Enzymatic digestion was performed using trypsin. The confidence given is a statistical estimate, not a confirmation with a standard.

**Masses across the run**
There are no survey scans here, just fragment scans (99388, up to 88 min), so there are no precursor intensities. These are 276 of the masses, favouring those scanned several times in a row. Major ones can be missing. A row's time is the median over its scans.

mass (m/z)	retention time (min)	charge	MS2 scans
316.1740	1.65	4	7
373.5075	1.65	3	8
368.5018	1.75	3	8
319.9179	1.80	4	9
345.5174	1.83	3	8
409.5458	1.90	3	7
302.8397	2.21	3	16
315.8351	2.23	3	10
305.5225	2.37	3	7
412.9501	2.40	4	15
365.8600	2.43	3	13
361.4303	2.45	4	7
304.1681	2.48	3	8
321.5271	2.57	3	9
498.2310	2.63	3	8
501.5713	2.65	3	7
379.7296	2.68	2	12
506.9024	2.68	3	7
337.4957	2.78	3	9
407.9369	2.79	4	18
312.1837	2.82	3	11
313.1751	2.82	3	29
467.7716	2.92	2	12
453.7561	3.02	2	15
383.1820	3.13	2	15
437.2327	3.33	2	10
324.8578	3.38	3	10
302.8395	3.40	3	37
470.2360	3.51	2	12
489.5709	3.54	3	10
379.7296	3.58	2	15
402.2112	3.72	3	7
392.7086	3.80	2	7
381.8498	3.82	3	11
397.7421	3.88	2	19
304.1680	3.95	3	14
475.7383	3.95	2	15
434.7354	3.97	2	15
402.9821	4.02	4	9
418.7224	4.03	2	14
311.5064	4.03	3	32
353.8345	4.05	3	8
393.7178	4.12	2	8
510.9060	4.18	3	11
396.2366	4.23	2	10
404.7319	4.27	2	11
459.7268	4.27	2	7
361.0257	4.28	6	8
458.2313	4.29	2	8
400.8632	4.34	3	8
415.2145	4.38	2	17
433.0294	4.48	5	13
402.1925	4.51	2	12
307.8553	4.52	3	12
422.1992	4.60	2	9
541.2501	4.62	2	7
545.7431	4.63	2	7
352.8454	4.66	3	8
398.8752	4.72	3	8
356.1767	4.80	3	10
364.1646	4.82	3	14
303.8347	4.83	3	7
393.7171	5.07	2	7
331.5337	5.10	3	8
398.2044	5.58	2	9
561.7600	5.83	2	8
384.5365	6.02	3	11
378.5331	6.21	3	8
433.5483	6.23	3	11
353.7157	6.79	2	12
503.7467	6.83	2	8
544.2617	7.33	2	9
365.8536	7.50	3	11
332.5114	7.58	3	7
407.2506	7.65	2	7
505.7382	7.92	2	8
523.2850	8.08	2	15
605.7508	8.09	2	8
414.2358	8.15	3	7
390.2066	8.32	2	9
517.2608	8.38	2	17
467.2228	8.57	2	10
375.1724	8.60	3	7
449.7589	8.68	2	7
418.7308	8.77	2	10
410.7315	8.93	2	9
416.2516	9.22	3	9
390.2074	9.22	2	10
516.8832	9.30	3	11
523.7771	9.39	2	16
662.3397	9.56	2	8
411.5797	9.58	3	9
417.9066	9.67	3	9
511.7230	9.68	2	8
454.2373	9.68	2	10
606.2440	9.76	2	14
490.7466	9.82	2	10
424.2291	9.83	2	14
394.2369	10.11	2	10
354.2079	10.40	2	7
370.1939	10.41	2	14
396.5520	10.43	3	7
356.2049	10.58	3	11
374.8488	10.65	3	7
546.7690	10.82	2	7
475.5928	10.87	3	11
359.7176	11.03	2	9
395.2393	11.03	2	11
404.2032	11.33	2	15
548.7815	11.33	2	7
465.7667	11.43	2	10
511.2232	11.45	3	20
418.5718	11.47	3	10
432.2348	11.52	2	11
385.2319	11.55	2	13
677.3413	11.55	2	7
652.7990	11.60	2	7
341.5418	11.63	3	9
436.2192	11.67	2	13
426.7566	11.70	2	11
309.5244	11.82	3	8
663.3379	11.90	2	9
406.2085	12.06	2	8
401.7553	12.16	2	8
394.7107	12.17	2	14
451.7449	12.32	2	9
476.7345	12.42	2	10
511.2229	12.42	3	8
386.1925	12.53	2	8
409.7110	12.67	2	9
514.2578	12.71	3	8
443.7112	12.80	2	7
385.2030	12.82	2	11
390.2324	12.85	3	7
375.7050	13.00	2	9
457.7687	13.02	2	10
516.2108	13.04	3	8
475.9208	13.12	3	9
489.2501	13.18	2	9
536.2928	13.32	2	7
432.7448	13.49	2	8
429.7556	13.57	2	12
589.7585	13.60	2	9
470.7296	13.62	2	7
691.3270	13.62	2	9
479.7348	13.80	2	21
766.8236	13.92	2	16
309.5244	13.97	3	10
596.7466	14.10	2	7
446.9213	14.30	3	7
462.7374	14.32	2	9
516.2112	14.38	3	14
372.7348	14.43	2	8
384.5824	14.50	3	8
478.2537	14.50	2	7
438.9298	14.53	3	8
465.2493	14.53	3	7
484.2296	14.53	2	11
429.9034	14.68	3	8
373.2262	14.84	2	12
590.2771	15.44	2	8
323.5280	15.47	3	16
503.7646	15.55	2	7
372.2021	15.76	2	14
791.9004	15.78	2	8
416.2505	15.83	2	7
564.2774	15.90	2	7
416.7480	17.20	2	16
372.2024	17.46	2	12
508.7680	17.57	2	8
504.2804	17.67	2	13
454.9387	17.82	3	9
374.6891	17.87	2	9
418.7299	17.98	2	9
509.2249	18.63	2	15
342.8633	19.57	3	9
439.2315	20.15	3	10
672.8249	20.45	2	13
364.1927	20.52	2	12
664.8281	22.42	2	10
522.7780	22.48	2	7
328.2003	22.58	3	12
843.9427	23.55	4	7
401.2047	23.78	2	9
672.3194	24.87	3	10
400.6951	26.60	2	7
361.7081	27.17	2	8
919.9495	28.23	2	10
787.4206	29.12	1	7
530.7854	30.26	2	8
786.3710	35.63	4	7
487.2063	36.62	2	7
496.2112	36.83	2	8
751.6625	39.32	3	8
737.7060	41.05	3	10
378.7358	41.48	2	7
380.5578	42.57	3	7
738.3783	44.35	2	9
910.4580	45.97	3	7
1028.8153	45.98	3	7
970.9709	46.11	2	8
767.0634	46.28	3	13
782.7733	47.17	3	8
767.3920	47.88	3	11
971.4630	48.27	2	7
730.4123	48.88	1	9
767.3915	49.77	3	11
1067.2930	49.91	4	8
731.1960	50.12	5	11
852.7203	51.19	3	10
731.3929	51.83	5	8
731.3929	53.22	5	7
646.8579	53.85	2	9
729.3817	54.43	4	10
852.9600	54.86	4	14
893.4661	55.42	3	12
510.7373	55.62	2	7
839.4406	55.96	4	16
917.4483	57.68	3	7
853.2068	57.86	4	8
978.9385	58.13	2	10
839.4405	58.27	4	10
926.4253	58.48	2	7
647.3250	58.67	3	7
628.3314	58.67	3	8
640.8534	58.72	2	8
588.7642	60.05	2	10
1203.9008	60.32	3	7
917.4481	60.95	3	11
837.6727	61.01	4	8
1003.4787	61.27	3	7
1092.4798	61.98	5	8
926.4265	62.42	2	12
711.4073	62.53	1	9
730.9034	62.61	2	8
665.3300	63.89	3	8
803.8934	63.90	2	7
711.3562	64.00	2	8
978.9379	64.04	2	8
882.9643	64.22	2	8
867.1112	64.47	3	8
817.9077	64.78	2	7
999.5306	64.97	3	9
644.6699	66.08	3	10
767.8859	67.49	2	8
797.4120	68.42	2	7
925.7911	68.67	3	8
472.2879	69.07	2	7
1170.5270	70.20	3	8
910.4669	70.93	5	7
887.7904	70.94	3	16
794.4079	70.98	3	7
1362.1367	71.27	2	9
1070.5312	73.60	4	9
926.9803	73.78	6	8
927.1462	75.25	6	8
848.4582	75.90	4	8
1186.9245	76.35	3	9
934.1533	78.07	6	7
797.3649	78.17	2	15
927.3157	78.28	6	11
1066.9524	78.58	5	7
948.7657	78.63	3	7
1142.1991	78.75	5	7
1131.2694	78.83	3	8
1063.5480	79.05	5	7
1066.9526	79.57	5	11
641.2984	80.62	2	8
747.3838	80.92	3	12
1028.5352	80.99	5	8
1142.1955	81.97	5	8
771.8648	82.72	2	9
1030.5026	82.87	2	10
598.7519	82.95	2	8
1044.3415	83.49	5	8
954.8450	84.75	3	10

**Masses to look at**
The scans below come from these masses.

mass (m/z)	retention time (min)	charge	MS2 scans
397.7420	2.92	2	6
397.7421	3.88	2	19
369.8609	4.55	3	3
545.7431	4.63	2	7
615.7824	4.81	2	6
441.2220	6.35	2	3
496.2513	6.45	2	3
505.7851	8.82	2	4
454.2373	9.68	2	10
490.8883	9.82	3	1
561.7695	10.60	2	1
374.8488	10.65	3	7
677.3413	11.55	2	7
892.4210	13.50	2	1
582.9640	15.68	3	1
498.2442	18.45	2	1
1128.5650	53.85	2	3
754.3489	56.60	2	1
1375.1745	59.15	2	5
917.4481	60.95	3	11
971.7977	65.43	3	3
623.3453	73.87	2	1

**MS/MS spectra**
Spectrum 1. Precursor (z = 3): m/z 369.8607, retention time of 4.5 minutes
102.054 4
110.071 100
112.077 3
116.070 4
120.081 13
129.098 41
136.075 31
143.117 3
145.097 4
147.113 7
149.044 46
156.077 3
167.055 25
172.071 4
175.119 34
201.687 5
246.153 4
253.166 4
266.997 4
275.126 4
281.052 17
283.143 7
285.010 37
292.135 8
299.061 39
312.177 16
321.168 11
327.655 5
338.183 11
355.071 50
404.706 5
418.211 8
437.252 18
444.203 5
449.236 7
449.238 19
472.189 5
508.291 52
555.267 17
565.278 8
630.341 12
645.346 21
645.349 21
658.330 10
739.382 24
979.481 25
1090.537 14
Candidates:
1) KGNYHAVYR (99%)
Fragment matches:
110.071,imm H
136.075,imm Y
175.119,y1
283.143,b3-NH3
292.135,b5-NH3²⁺
327.655,b6-NH3²⁺
338.183,y2
404.706,y6²⁺
437.252,y3
508.291,y4
645.346,y5
979.481,y8

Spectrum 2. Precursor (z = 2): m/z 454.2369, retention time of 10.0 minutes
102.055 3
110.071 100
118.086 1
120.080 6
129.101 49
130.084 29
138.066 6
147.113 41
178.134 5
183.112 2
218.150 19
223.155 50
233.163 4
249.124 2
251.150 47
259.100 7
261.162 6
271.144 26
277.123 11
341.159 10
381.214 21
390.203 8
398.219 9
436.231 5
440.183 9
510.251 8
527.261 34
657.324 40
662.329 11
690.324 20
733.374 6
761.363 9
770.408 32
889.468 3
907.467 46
Candidates:
1) HLFEYAK (99%)
Fragment matches:
102.055,imm E
110.071,imm H
120.080,imm F
129.101,y1-H2O
130.084,y1-NH3
147.113,y1
218.150,y2
223.155,a2
233.163,int LF-CO
251.150,b2
261.162,int LF
381.214,y3
390.203,int LFE
398.219,b3
440.183,int FEY
510.251,y4
527.261,b4
657.324,y5
662.329,a5
690.324,b5
761.363,b6
770.408,y6
907.467,p

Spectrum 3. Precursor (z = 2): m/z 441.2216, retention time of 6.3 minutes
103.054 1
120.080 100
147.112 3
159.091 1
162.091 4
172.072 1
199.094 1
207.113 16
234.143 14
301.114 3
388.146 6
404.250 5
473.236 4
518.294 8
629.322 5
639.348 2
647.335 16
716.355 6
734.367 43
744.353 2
Candidates:
1) FSENGISK (98%)
Fragment matches:
120.080,imm F
147.112,y1
172.072,int NG
207.113,a2
234.143,y2
301.114,int ENG
388.146,int SENG
404.250,y4
518.294,y5
629.322,y6-H2O
647.335,y6
716.355,y7-H2O
734.367,y7

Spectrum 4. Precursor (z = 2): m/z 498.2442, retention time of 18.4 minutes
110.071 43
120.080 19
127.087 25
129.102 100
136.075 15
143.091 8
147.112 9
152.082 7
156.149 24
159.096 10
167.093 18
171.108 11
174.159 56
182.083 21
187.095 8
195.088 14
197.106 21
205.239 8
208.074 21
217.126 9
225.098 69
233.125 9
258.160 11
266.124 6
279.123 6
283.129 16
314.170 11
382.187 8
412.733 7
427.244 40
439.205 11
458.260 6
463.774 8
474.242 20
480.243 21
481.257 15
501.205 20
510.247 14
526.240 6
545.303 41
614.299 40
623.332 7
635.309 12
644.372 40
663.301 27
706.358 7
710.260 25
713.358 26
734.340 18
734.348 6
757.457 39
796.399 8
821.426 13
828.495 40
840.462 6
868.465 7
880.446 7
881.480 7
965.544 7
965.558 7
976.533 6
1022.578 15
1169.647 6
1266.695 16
Candidates:
1) DRNDLVTY (60%)
2) DRNDIVTY (20%)
3) something unlisted (20%)
Fragment matches, assuming the first:
136.075,imm Y
182.083,y1
283.129,y2
501.205,b4
614.299,b5
713.358,b6
796.399,b7-H2O
880.446,y7

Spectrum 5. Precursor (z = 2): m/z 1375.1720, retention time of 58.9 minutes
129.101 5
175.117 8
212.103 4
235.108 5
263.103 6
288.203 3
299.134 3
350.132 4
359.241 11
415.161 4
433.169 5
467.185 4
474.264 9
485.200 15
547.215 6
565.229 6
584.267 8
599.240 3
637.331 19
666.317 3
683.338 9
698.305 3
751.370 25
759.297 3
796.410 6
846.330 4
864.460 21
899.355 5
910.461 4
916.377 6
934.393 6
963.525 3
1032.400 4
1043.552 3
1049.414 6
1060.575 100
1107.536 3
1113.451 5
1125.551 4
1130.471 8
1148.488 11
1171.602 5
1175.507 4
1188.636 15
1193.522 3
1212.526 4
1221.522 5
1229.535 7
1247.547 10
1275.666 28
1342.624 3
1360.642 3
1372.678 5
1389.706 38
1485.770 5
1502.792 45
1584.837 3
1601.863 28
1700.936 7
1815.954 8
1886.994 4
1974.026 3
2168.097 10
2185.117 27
Candidates:
1) DFSTNPNSADVVLNSQPVLNYDALR (99%)
Fragment matches:
175.117,y1
212.103,int NP
235.108,a2
263.103,b2
288.203,y2
299.134,int PNS
350.132,b3
359.241,y3
433.169,b4-H2O
474.264,y4
485.200,int PNSAD
547.215,b5-H2O
565.229,b5
584.267,int PNSADV
637.331,y5
751.370,y6
759.297,b7-NH3
846.330,b8-NH3
864.460,y7
916.377,b9-H2O
934.393,b9
963.525,y8
1032.400,b10-NH3
1043.552,y9-NH3
1049.414,b10
1060.575,y9
1130.471,b11-H2O
1148.488,b11
1171.602,y10-NH3
1188.636,y10
1229.535,b12-H2O
1247.547,b12
1275.666,y11
1342.624,b13-H2O
1360.642,b13
1372.678,y12-NH3
1389.706,y12
1485.770,y13-NH3
1502.792,y13
1584.837,y14-NH3
1601.863,y14
1700.936,y15
1815.954,y16
1886.994,y17
1974.026,y18
2168.097,y20-NH3
2185.117,y20

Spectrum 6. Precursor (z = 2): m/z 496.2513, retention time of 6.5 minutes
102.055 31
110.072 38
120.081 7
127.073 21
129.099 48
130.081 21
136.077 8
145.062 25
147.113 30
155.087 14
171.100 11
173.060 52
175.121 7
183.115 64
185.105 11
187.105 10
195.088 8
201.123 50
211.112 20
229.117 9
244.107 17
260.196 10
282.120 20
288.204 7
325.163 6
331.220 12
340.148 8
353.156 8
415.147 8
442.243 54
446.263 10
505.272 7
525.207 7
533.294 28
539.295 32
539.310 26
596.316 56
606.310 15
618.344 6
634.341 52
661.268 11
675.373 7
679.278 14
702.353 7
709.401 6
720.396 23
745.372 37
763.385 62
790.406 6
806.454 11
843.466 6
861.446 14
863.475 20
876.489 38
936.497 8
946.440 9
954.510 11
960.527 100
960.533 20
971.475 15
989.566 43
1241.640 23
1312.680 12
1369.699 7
Candidates:
1) EVETSDALK (99%)
Fragment matches:
102.055,a1
147.113,y1
201.123,a2
211.112,b2-H2O
229.117,b2
260.196,y2
340.148,b3-H2O
446.263,y4
533.294,y5
634.341,y6
661.268,b6
745.372,y7-H2O
763.385,y7

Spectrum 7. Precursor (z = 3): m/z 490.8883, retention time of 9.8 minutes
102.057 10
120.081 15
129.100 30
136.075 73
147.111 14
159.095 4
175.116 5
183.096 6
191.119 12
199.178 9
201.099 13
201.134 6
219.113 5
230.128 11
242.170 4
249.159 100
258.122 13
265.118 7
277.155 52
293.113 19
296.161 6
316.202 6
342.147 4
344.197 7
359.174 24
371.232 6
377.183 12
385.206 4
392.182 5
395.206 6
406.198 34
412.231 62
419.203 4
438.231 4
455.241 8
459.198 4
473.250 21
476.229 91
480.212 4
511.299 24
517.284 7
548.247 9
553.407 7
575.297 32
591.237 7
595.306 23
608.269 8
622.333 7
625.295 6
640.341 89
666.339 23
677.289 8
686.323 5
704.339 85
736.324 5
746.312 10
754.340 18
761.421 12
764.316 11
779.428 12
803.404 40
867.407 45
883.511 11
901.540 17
Candidates:
1) RFDEESVQSDMK (90%)
Fragment matches:
120.081,imm F
147.111,y1
201.099,b3-H2O²⁺
419.203,b3
480.212,y4
548.247,b4
591.237,y5-NH3
608.269,y5
677.289,b5
736.324,a6
746.312,b6-H2O
764.316,b6

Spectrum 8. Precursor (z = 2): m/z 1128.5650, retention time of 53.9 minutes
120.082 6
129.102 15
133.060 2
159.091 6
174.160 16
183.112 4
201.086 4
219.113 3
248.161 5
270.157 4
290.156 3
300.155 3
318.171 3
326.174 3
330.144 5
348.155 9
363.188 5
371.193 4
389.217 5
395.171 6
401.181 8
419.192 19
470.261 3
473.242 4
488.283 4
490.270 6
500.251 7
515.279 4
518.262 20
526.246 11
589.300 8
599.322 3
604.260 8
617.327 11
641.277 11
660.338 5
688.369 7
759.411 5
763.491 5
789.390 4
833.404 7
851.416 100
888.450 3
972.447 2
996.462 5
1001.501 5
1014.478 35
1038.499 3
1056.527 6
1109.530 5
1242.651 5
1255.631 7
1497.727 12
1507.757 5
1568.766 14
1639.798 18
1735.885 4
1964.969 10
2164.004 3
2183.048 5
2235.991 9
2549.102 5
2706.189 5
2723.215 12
Candidates:
1) EAFAVVAANQQLYPLDYDTK (99%)
Fragment matches:
120.082,imm F
129.102,y1-H2O
201.086,b2
219.113,int AF
248.161,y2
326.174,int PLD
330.144,b3-H2O
348.155,b3
363.188,y3
389.217,int AFAV
401.181,b4-H2O
419.192,b4
490.270,a5
500.251,b5-H2O
518.262,b5
526.246,y4
599.322,b6-H2O
604.260,int PLDYD
617.327,b6
641.277,y5
688.369,b7
759.411,b8
833.404,y7-H2O
851.416,y7
996.462,y8-H2O
1001.501,b10
1014.478,y8
1242.651,b12
1255.631,y10
1497.727,y12
1568.766,y13
1639.798,y14

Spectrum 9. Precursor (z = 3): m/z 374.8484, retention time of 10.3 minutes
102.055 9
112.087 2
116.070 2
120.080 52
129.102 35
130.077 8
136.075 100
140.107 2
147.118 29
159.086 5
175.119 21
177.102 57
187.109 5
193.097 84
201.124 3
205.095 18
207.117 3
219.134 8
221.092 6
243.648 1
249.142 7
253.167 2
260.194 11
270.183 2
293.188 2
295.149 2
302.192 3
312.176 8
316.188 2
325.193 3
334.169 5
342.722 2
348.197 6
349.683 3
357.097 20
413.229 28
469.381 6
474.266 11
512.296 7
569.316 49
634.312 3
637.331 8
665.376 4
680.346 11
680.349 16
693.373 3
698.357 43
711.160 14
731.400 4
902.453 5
Candidates:
1) GYGFEGVTHR (99%)
Fragment matches:
102.055,imm E
112.087,imm R-NH3
120.080,imm F
136.075,imm Y
175.119,y1
193.097,a2
201.124,int VT
207.117,y3²⁺
221.092,b2
295.149,y2-NH3
312.176,y2
349.683,y6²⁺
413.229,y3
512.296,y4
569.316,y5
680.349,y6-H2O
698.357,y6
902.453,y8

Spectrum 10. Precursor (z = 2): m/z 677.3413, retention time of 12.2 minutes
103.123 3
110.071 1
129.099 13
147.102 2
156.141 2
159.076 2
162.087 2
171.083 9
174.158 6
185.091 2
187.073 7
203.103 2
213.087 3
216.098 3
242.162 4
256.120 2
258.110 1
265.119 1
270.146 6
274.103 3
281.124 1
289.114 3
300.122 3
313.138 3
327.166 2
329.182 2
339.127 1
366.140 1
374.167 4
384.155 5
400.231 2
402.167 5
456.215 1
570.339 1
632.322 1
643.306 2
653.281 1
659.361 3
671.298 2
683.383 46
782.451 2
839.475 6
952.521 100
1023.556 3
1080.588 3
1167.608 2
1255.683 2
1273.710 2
Candidates:
1) GESGAP(ox)GVP(ox)GIAGPR (90%)
Fragment matches:
159.076,a2
185.091,int AP(ox)
187.073,b2
216.098,int SGA
270.146,int P(ox)GV
274.103,b3
327.166,int GVP(ox)G
374.167,a5
384.155,b5-H2O
400.231,y4
402.167,b5
570.339,y6
643.306,a8
653.281,b8-H2O
671.298,b8
683.383,y7
782.451,y8
839.475,y9
952.521,y10
1023.556,y11
1080.588,y12
1167.608,y13

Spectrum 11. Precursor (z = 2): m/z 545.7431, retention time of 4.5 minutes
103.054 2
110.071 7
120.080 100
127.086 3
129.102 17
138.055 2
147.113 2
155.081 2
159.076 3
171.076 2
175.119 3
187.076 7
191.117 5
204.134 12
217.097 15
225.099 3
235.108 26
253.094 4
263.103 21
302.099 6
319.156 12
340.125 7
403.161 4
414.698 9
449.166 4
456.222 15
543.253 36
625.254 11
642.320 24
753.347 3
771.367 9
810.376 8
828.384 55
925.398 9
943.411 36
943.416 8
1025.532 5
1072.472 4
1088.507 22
Candidates:
1) FDGEVSHDGK (99%)
Fragment matches:
110.071,imm H
120.080,imm F
129.102,y1-H2O
147.113,y1
204.134,y2
225.099,int SH
235.108,a2
253.094,int HD
263.103,b2
302.099,int DGE
340.125,int SHD
414.698,y8²⁺
449.166,b4
456.222,y4
543.253,y5
642.320,y6
753.347,y7-H2O
771.367,y7
810.376,y8-H2O
828.384,y8
925.398,y9-H2O
943.411,y9

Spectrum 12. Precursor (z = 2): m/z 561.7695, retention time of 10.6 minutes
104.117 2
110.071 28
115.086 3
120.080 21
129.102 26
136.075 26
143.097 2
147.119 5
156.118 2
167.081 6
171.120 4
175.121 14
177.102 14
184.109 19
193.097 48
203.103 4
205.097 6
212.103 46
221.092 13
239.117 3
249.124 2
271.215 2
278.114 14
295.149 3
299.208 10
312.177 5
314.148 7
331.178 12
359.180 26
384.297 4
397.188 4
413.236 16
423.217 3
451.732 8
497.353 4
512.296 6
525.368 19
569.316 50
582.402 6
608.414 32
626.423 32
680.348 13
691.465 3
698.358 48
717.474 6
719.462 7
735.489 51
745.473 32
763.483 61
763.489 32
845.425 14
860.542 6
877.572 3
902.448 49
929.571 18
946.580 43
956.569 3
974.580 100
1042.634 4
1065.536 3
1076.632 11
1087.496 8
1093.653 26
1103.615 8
Same neutral mass as scan 9, in a different charge state and at about the same time. Shared peaks include that scan's b2, y1, y2, y4, y5, y6 and y8.
Candidates:
1) GYGFEGVTHR (99%)
Fragment matches:
110.071,imm H
120.080,imm F
136.075,imm Y
175.121,y1
193.097,a2
221.092,b2
278.114,b3
295.149,y2-NH3
312.177,y2
423.217,y7²⁺
451.732,y8²⁺
512.296,y4
569.316,y5
680.348,y6-H2O
698.358,y6
845.425,y7
902.448,y8

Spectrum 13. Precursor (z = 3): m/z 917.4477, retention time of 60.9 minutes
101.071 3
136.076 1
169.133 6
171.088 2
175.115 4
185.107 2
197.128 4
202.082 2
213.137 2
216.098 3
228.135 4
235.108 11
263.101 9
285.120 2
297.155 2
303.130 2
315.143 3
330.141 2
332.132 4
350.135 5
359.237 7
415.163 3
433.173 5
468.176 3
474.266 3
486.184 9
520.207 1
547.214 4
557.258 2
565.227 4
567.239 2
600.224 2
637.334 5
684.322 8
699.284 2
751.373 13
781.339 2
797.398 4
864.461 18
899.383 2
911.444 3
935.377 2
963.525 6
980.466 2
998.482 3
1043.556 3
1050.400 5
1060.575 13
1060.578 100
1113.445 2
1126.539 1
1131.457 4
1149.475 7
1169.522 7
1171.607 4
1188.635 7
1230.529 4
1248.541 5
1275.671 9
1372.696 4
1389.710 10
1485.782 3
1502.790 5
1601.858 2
Against scan 5, this peptide measures about 0.99 Da heavier. Recurring here: that scan's y7, y8, y9, y10, y11, y12, y13 and y14. Shifted by that mass: scan 5's b9 to 935.377, b10 to 1050.400, b11 to 1149.475, b12 to 1248.541.
Candidates:
1) DFSTNPN(deam)SADVVLNSQPVLNYDALR (90%)
Fragment matches:
101.071,imm Q
136.076,imm Y
169.133,int PV-CO
197.128,int PV
202.082,int NS
216.098,int TN
228.135,int LN
235.108,a2
263.101,b2
285.120,int STN-H2O
303.130,int STN
330.141,int NSQ
350.135,b3
359.237,y3
433.173,b4-H2O
474.266,y4
486.184,int PN(deam)SAD
547.214,b5-H2O
565.227,b5
637.334,y5
751.373,y6
864.461,y7
911.444,p-H2O³⁺
935.377,b9
963.525,y8
1043.556,y9-NH3
1050.400,b10
1060.578,y9
1131.457,b11-H2O
1149.475,b11
1171.607,y10-NH3
1188.635,y10
1230.529,b12-H2O
1248.541,b12
1275.671,y11
1372.696,y12-NH3
1389.710,y12
1485.782,y13-NH3
1502.790,y13
1601.858,y14

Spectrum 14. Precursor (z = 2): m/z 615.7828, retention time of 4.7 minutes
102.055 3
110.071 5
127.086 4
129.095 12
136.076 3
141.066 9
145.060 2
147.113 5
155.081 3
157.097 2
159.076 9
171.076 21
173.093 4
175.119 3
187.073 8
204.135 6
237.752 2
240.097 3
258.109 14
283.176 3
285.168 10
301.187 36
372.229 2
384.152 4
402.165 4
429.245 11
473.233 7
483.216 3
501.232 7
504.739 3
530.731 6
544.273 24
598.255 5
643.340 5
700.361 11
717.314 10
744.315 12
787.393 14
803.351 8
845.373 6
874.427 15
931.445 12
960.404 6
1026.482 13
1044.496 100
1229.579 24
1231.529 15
Candidates:
1) GEP(ox)GSSGVDGAPGK (90%)
Fragment matches:
102.055,imm E
127.086,int PG-CO
145.060,int GS
147.113,y1
155.081,int PG
157.097,int GV
159.076,a2
171.076,int P(ox)G
187.073,b2
204.135,y2
240.097,int P(ox)GS-H2O
258.109,int P(ox)GS
283.176,y3-H2O
301.187,y3
429.245,y5
501.232,int P(ox)GSSGV
544.273,y6
643.340,y7
700.361,y8
787.393,y9
874.427,y10
931.445,y11
1026.482,y12-H2O
1044.496,y12

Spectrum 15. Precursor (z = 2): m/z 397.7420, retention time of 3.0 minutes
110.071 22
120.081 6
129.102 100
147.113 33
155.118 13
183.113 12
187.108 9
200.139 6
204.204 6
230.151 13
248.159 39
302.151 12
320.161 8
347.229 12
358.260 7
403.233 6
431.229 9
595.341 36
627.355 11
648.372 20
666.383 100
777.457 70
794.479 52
Candidates:
1) KATFVTK (99%)
Fragment matches:
120.081,imm F
129.102,y1-H2O
147.113,y1
183.113,b2-NH3
200.139,b2
230.151,y2-H2O
248.159,y2
302.151,int ATF-H2O
320.161,int ATF
347.229,y3
431.229,b4-NH3
595.341,y5
648.372,b6
666.383,y6
794.479,p

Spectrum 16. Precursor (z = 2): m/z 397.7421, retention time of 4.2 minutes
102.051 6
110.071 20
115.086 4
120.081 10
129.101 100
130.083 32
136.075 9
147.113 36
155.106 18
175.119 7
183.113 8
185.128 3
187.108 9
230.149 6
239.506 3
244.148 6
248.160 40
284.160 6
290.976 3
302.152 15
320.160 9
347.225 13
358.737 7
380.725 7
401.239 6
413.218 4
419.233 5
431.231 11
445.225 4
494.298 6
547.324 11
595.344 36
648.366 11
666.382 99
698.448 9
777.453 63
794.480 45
The same precursor as scan 15. Shared peaks include that scan's b6, y1, y2, y3, y5 and y6.
Candidates:
1) KATFVTK (99%)
Fragment matches:
120.081,imm F
129.101,y1-H2O
147.113,y1
183.113,b2-NH3
230.149,y2-H2O
248.160,y2
284.160,b3-NH3
302.152,int ATF-H2O
320.160,int ATF
347.225,y3
431.231,b4-NH3
494.298,y4
547.324,b5
595.344,y5
648.366,b6
666.382,y6
794.480,p

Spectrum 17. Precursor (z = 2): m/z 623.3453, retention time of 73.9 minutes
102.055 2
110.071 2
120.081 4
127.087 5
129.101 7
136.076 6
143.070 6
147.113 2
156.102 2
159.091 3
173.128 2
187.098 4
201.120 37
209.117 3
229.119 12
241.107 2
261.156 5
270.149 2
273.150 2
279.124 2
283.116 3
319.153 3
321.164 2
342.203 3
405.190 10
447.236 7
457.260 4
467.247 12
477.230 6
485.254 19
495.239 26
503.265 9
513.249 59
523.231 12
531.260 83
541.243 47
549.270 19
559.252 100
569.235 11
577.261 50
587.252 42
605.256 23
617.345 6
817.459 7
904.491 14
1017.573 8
Candidates:
1) DILSSLGLWNK (90%)
Fragment matches:
129.101,y1-H2O
147.113,y1
159.091,imm W
229.119,b2
261.156,y2
342.203,b3
447.236,y3
617.345,y5
817.459,y7
904.491,y8
1017.573,y9

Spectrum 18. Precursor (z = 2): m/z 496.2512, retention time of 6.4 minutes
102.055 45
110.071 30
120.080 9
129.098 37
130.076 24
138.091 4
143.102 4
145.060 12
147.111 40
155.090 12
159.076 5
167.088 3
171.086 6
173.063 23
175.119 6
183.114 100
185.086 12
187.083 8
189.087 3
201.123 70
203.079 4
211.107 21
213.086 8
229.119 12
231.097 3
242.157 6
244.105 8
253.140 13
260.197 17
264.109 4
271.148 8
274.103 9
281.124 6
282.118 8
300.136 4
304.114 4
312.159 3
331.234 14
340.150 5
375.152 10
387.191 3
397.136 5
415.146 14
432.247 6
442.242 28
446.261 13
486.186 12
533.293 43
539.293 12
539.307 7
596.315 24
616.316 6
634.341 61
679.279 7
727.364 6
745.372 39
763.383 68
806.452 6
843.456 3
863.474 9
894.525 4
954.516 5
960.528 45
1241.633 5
The same precursor as scan 6 and at about the same time. Recurring here: scan 6's b2, y1, y2, y4, y5, y6 and y7.
Candidates:
1) EVETSDALK (99%)
Fragment matches:
102.055,a1
147.111,y1
189.087,int TS
201.123,a2
211.107,b2-H2O
213.086,int ET-H2O
229.119,b2
231.097,int ET
260.197,y2
274.103,int SDA
304.114,int TSD
331.234,y3
340.150,b3-H2O
375.152,int TSDA
387.191,int SDAL
446.261,y4
533.293,y5
634.341,y6
745.372,y7-H2O
763.383,y7

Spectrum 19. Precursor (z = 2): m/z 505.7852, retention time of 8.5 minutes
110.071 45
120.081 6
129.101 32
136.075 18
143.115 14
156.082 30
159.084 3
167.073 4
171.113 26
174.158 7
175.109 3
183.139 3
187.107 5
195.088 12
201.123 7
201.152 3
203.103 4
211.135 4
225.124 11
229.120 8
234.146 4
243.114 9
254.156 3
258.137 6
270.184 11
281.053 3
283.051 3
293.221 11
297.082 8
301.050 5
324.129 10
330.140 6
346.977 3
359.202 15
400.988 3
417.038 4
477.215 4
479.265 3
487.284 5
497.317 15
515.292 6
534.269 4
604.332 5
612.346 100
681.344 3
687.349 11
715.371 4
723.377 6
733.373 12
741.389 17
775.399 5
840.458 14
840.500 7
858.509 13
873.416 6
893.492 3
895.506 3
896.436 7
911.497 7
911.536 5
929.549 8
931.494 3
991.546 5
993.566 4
Candidates:
1) VAVEPGVPSR (99%)
Fragment matches:
143.115,a2
171.113,b2
270.184,b3
359.202,y3
515.292,y5
612.346,y6
723.377,y7-H2O
741.389,y7
840.458,y8
893.492,y9-H2O
911.497,y9

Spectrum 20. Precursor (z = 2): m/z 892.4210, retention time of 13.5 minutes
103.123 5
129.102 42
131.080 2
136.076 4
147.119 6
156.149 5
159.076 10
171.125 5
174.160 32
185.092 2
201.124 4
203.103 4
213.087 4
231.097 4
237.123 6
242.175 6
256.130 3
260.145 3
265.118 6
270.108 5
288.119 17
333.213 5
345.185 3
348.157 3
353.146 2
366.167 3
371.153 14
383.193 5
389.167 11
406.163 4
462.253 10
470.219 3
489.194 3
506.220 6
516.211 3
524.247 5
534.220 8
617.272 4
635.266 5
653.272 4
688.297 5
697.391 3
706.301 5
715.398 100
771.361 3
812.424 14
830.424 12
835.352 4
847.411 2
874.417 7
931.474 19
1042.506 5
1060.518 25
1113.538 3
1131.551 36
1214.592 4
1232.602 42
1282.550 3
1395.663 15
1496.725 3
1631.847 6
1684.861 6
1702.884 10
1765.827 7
Candidates:
1) TGETYTAETDPGVESVK (90%)
Fragment matches:
129.102,y1-H2O
131.080,a2
136.076,imm Y
159.076,b2
185.092,int DP-CO
203.103,int ET-CO
213.087,int DP
231.097,int ET
237.123,int TY-CO
265.118,int TY
270.108,b3-H2O
288.119,b3
333.213,y3
348.157,int TYT-H2O
366.167,int TYT
371.153,b4-H2O
383.193,int PGVE
389.167,b4
462.253,y4
534.220,b5-H2O
635.266,b6-H2O
653.272,b6
697.391,y7-H2O
706.301,b7-H2O
715.398,y7
830.424,y8
835.352,b8-H2O
931.474,y9
1042.506,y10-H2O
1060.518,y10
1113.538,y11-H2O
1131.551,y11
1214.592,y12-H2O
1232.602,y12
1395.663,y13
1496.725,y14

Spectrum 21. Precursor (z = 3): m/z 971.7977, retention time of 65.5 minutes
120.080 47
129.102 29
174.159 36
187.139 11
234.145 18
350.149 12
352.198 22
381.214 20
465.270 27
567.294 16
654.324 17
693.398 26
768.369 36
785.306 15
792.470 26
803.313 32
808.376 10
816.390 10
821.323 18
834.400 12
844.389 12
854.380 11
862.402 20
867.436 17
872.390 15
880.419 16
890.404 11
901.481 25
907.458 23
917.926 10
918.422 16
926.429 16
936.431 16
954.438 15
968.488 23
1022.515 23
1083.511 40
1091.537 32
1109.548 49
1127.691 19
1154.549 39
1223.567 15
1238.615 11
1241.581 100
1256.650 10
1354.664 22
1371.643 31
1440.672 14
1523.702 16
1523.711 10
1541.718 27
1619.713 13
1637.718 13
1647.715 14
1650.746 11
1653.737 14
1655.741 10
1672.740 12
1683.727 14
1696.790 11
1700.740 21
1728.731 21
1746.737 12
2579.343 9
Candidates:
1) TIHIVEVDDSFDSTISADTVNSWFSK (99%)
Fragment matches:
120.080,imm F
129.102,y1-H2O
234.145,y2
352.198,b3
381.214,y3
567.294,y4
654.324,y5
693.398,b6
768.369,y6
867.436,y7
880.419,b16²⁺
968.488,y8
1022.515,b9
1083.511,y9
1091.537,b10-H2O
1109.548,b10
1154.549,y10
1223.567,y11-H2O
1238.615,b11-H2O
1241.581,y11
1354.664,y12
1371.643,b12
1440.672,b13-H2O
1541.718,b14-H2O

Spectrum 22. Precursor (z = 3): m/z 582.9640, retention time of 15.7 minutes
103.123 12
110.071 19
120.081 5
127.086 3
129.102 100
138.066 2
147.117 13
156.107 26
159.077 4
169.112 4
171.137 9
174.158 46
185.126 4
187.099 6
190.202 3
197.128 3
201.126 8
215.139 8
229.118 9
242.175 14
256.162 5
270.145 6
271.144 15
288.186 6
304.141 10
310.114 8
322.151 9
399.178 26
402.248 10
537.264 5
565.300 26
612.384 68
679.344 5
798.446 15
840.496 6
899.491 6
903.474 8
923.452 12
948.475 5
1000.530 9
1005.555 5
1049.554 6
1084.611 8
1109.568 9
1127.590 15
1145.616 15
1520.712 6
Candidates:
1) VEM(ox)KDDLTGEPLVQR at M+1 (90%)
Fragment matches:
201.126,a2
229.118,b2
402.248,y3
612.384,y5
798.446,y7
899.491,y8
1127.590,y10

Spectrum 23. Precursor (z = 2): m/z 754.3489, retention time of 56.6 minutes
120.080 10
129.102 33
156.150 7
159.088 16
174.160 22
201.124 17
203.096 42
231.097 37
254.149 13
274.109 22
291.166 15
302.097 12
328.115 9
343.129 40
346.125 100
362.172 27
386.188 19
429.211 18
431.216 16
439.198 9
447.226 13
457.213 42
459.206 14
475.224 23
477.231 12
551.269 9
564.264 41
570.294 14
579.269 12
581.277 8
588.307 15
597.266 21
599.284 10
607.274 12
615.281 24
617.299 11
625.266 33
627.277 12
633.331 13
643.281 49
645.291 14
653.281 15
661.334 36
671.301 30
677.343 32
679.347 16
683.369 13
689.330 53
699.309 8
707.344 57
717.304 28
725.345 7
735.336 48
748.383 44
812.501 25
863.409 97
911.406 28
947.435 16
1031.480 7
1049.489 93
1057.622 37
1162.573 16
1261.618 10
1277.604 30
Candidates:
1) TEDLWDALSDASGK (99%)
Fragment matches:
129.102,y1-H2O
231.097,b2
291.166,y3
328.115,b3-H2O
346.125,b3
431.216,a4
459.206,b4
477.231,y5
564.264,y6
627.277,b5-H2O
645.291,b5
677.343,y7
748.383,y8
863.409,y9
1049.489,y10
1162.573,y11
1277.604,y12

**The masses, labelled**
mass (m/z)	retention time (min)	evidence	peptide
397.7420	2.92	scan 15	KATFVTK
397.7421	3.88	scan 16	KATFVTK
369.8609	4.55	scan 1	KGNYHAVYR
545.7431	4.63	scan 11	FDGEVSHDGK
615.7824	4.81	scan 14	GEP(ox)GSSGVDGAPGK
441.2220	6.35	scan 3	FSENGISK
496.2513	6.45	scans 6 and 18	EVETSDALK
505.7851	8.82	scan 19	VAVEPGVPSR
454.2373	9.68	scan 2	HLFEYAK
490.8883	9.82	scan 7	RFDEESVQSDMK
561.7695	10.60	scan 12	GYGFEGVTHR
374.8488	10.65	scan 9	GYGFEGVTHR
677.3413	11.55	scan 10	GESGAP(ox)GVP(ox)GIAGPR
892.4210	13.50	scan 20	TGETYTAETDPGVESVK
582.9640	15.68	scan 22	VEM(ox)KDDLTGEPLVQR at M+1
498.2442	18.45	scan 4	DRNDLVTY (uncertain)
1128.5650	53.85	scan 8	EAFAVVAANQQLYPLDYDTK
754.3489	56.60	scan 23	TEDLWDALSDASGK
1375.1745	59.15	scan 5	DFSTNPNSADVVLNSQPVLNYDALR
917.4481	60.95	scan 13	DFSTNPN(deam)SADVVLNSQPVLNYDALR
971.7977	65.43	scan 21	TIHIVEVDDSFDSTISADTVNSWFSK
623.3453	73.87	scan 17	DILSSLGLWNK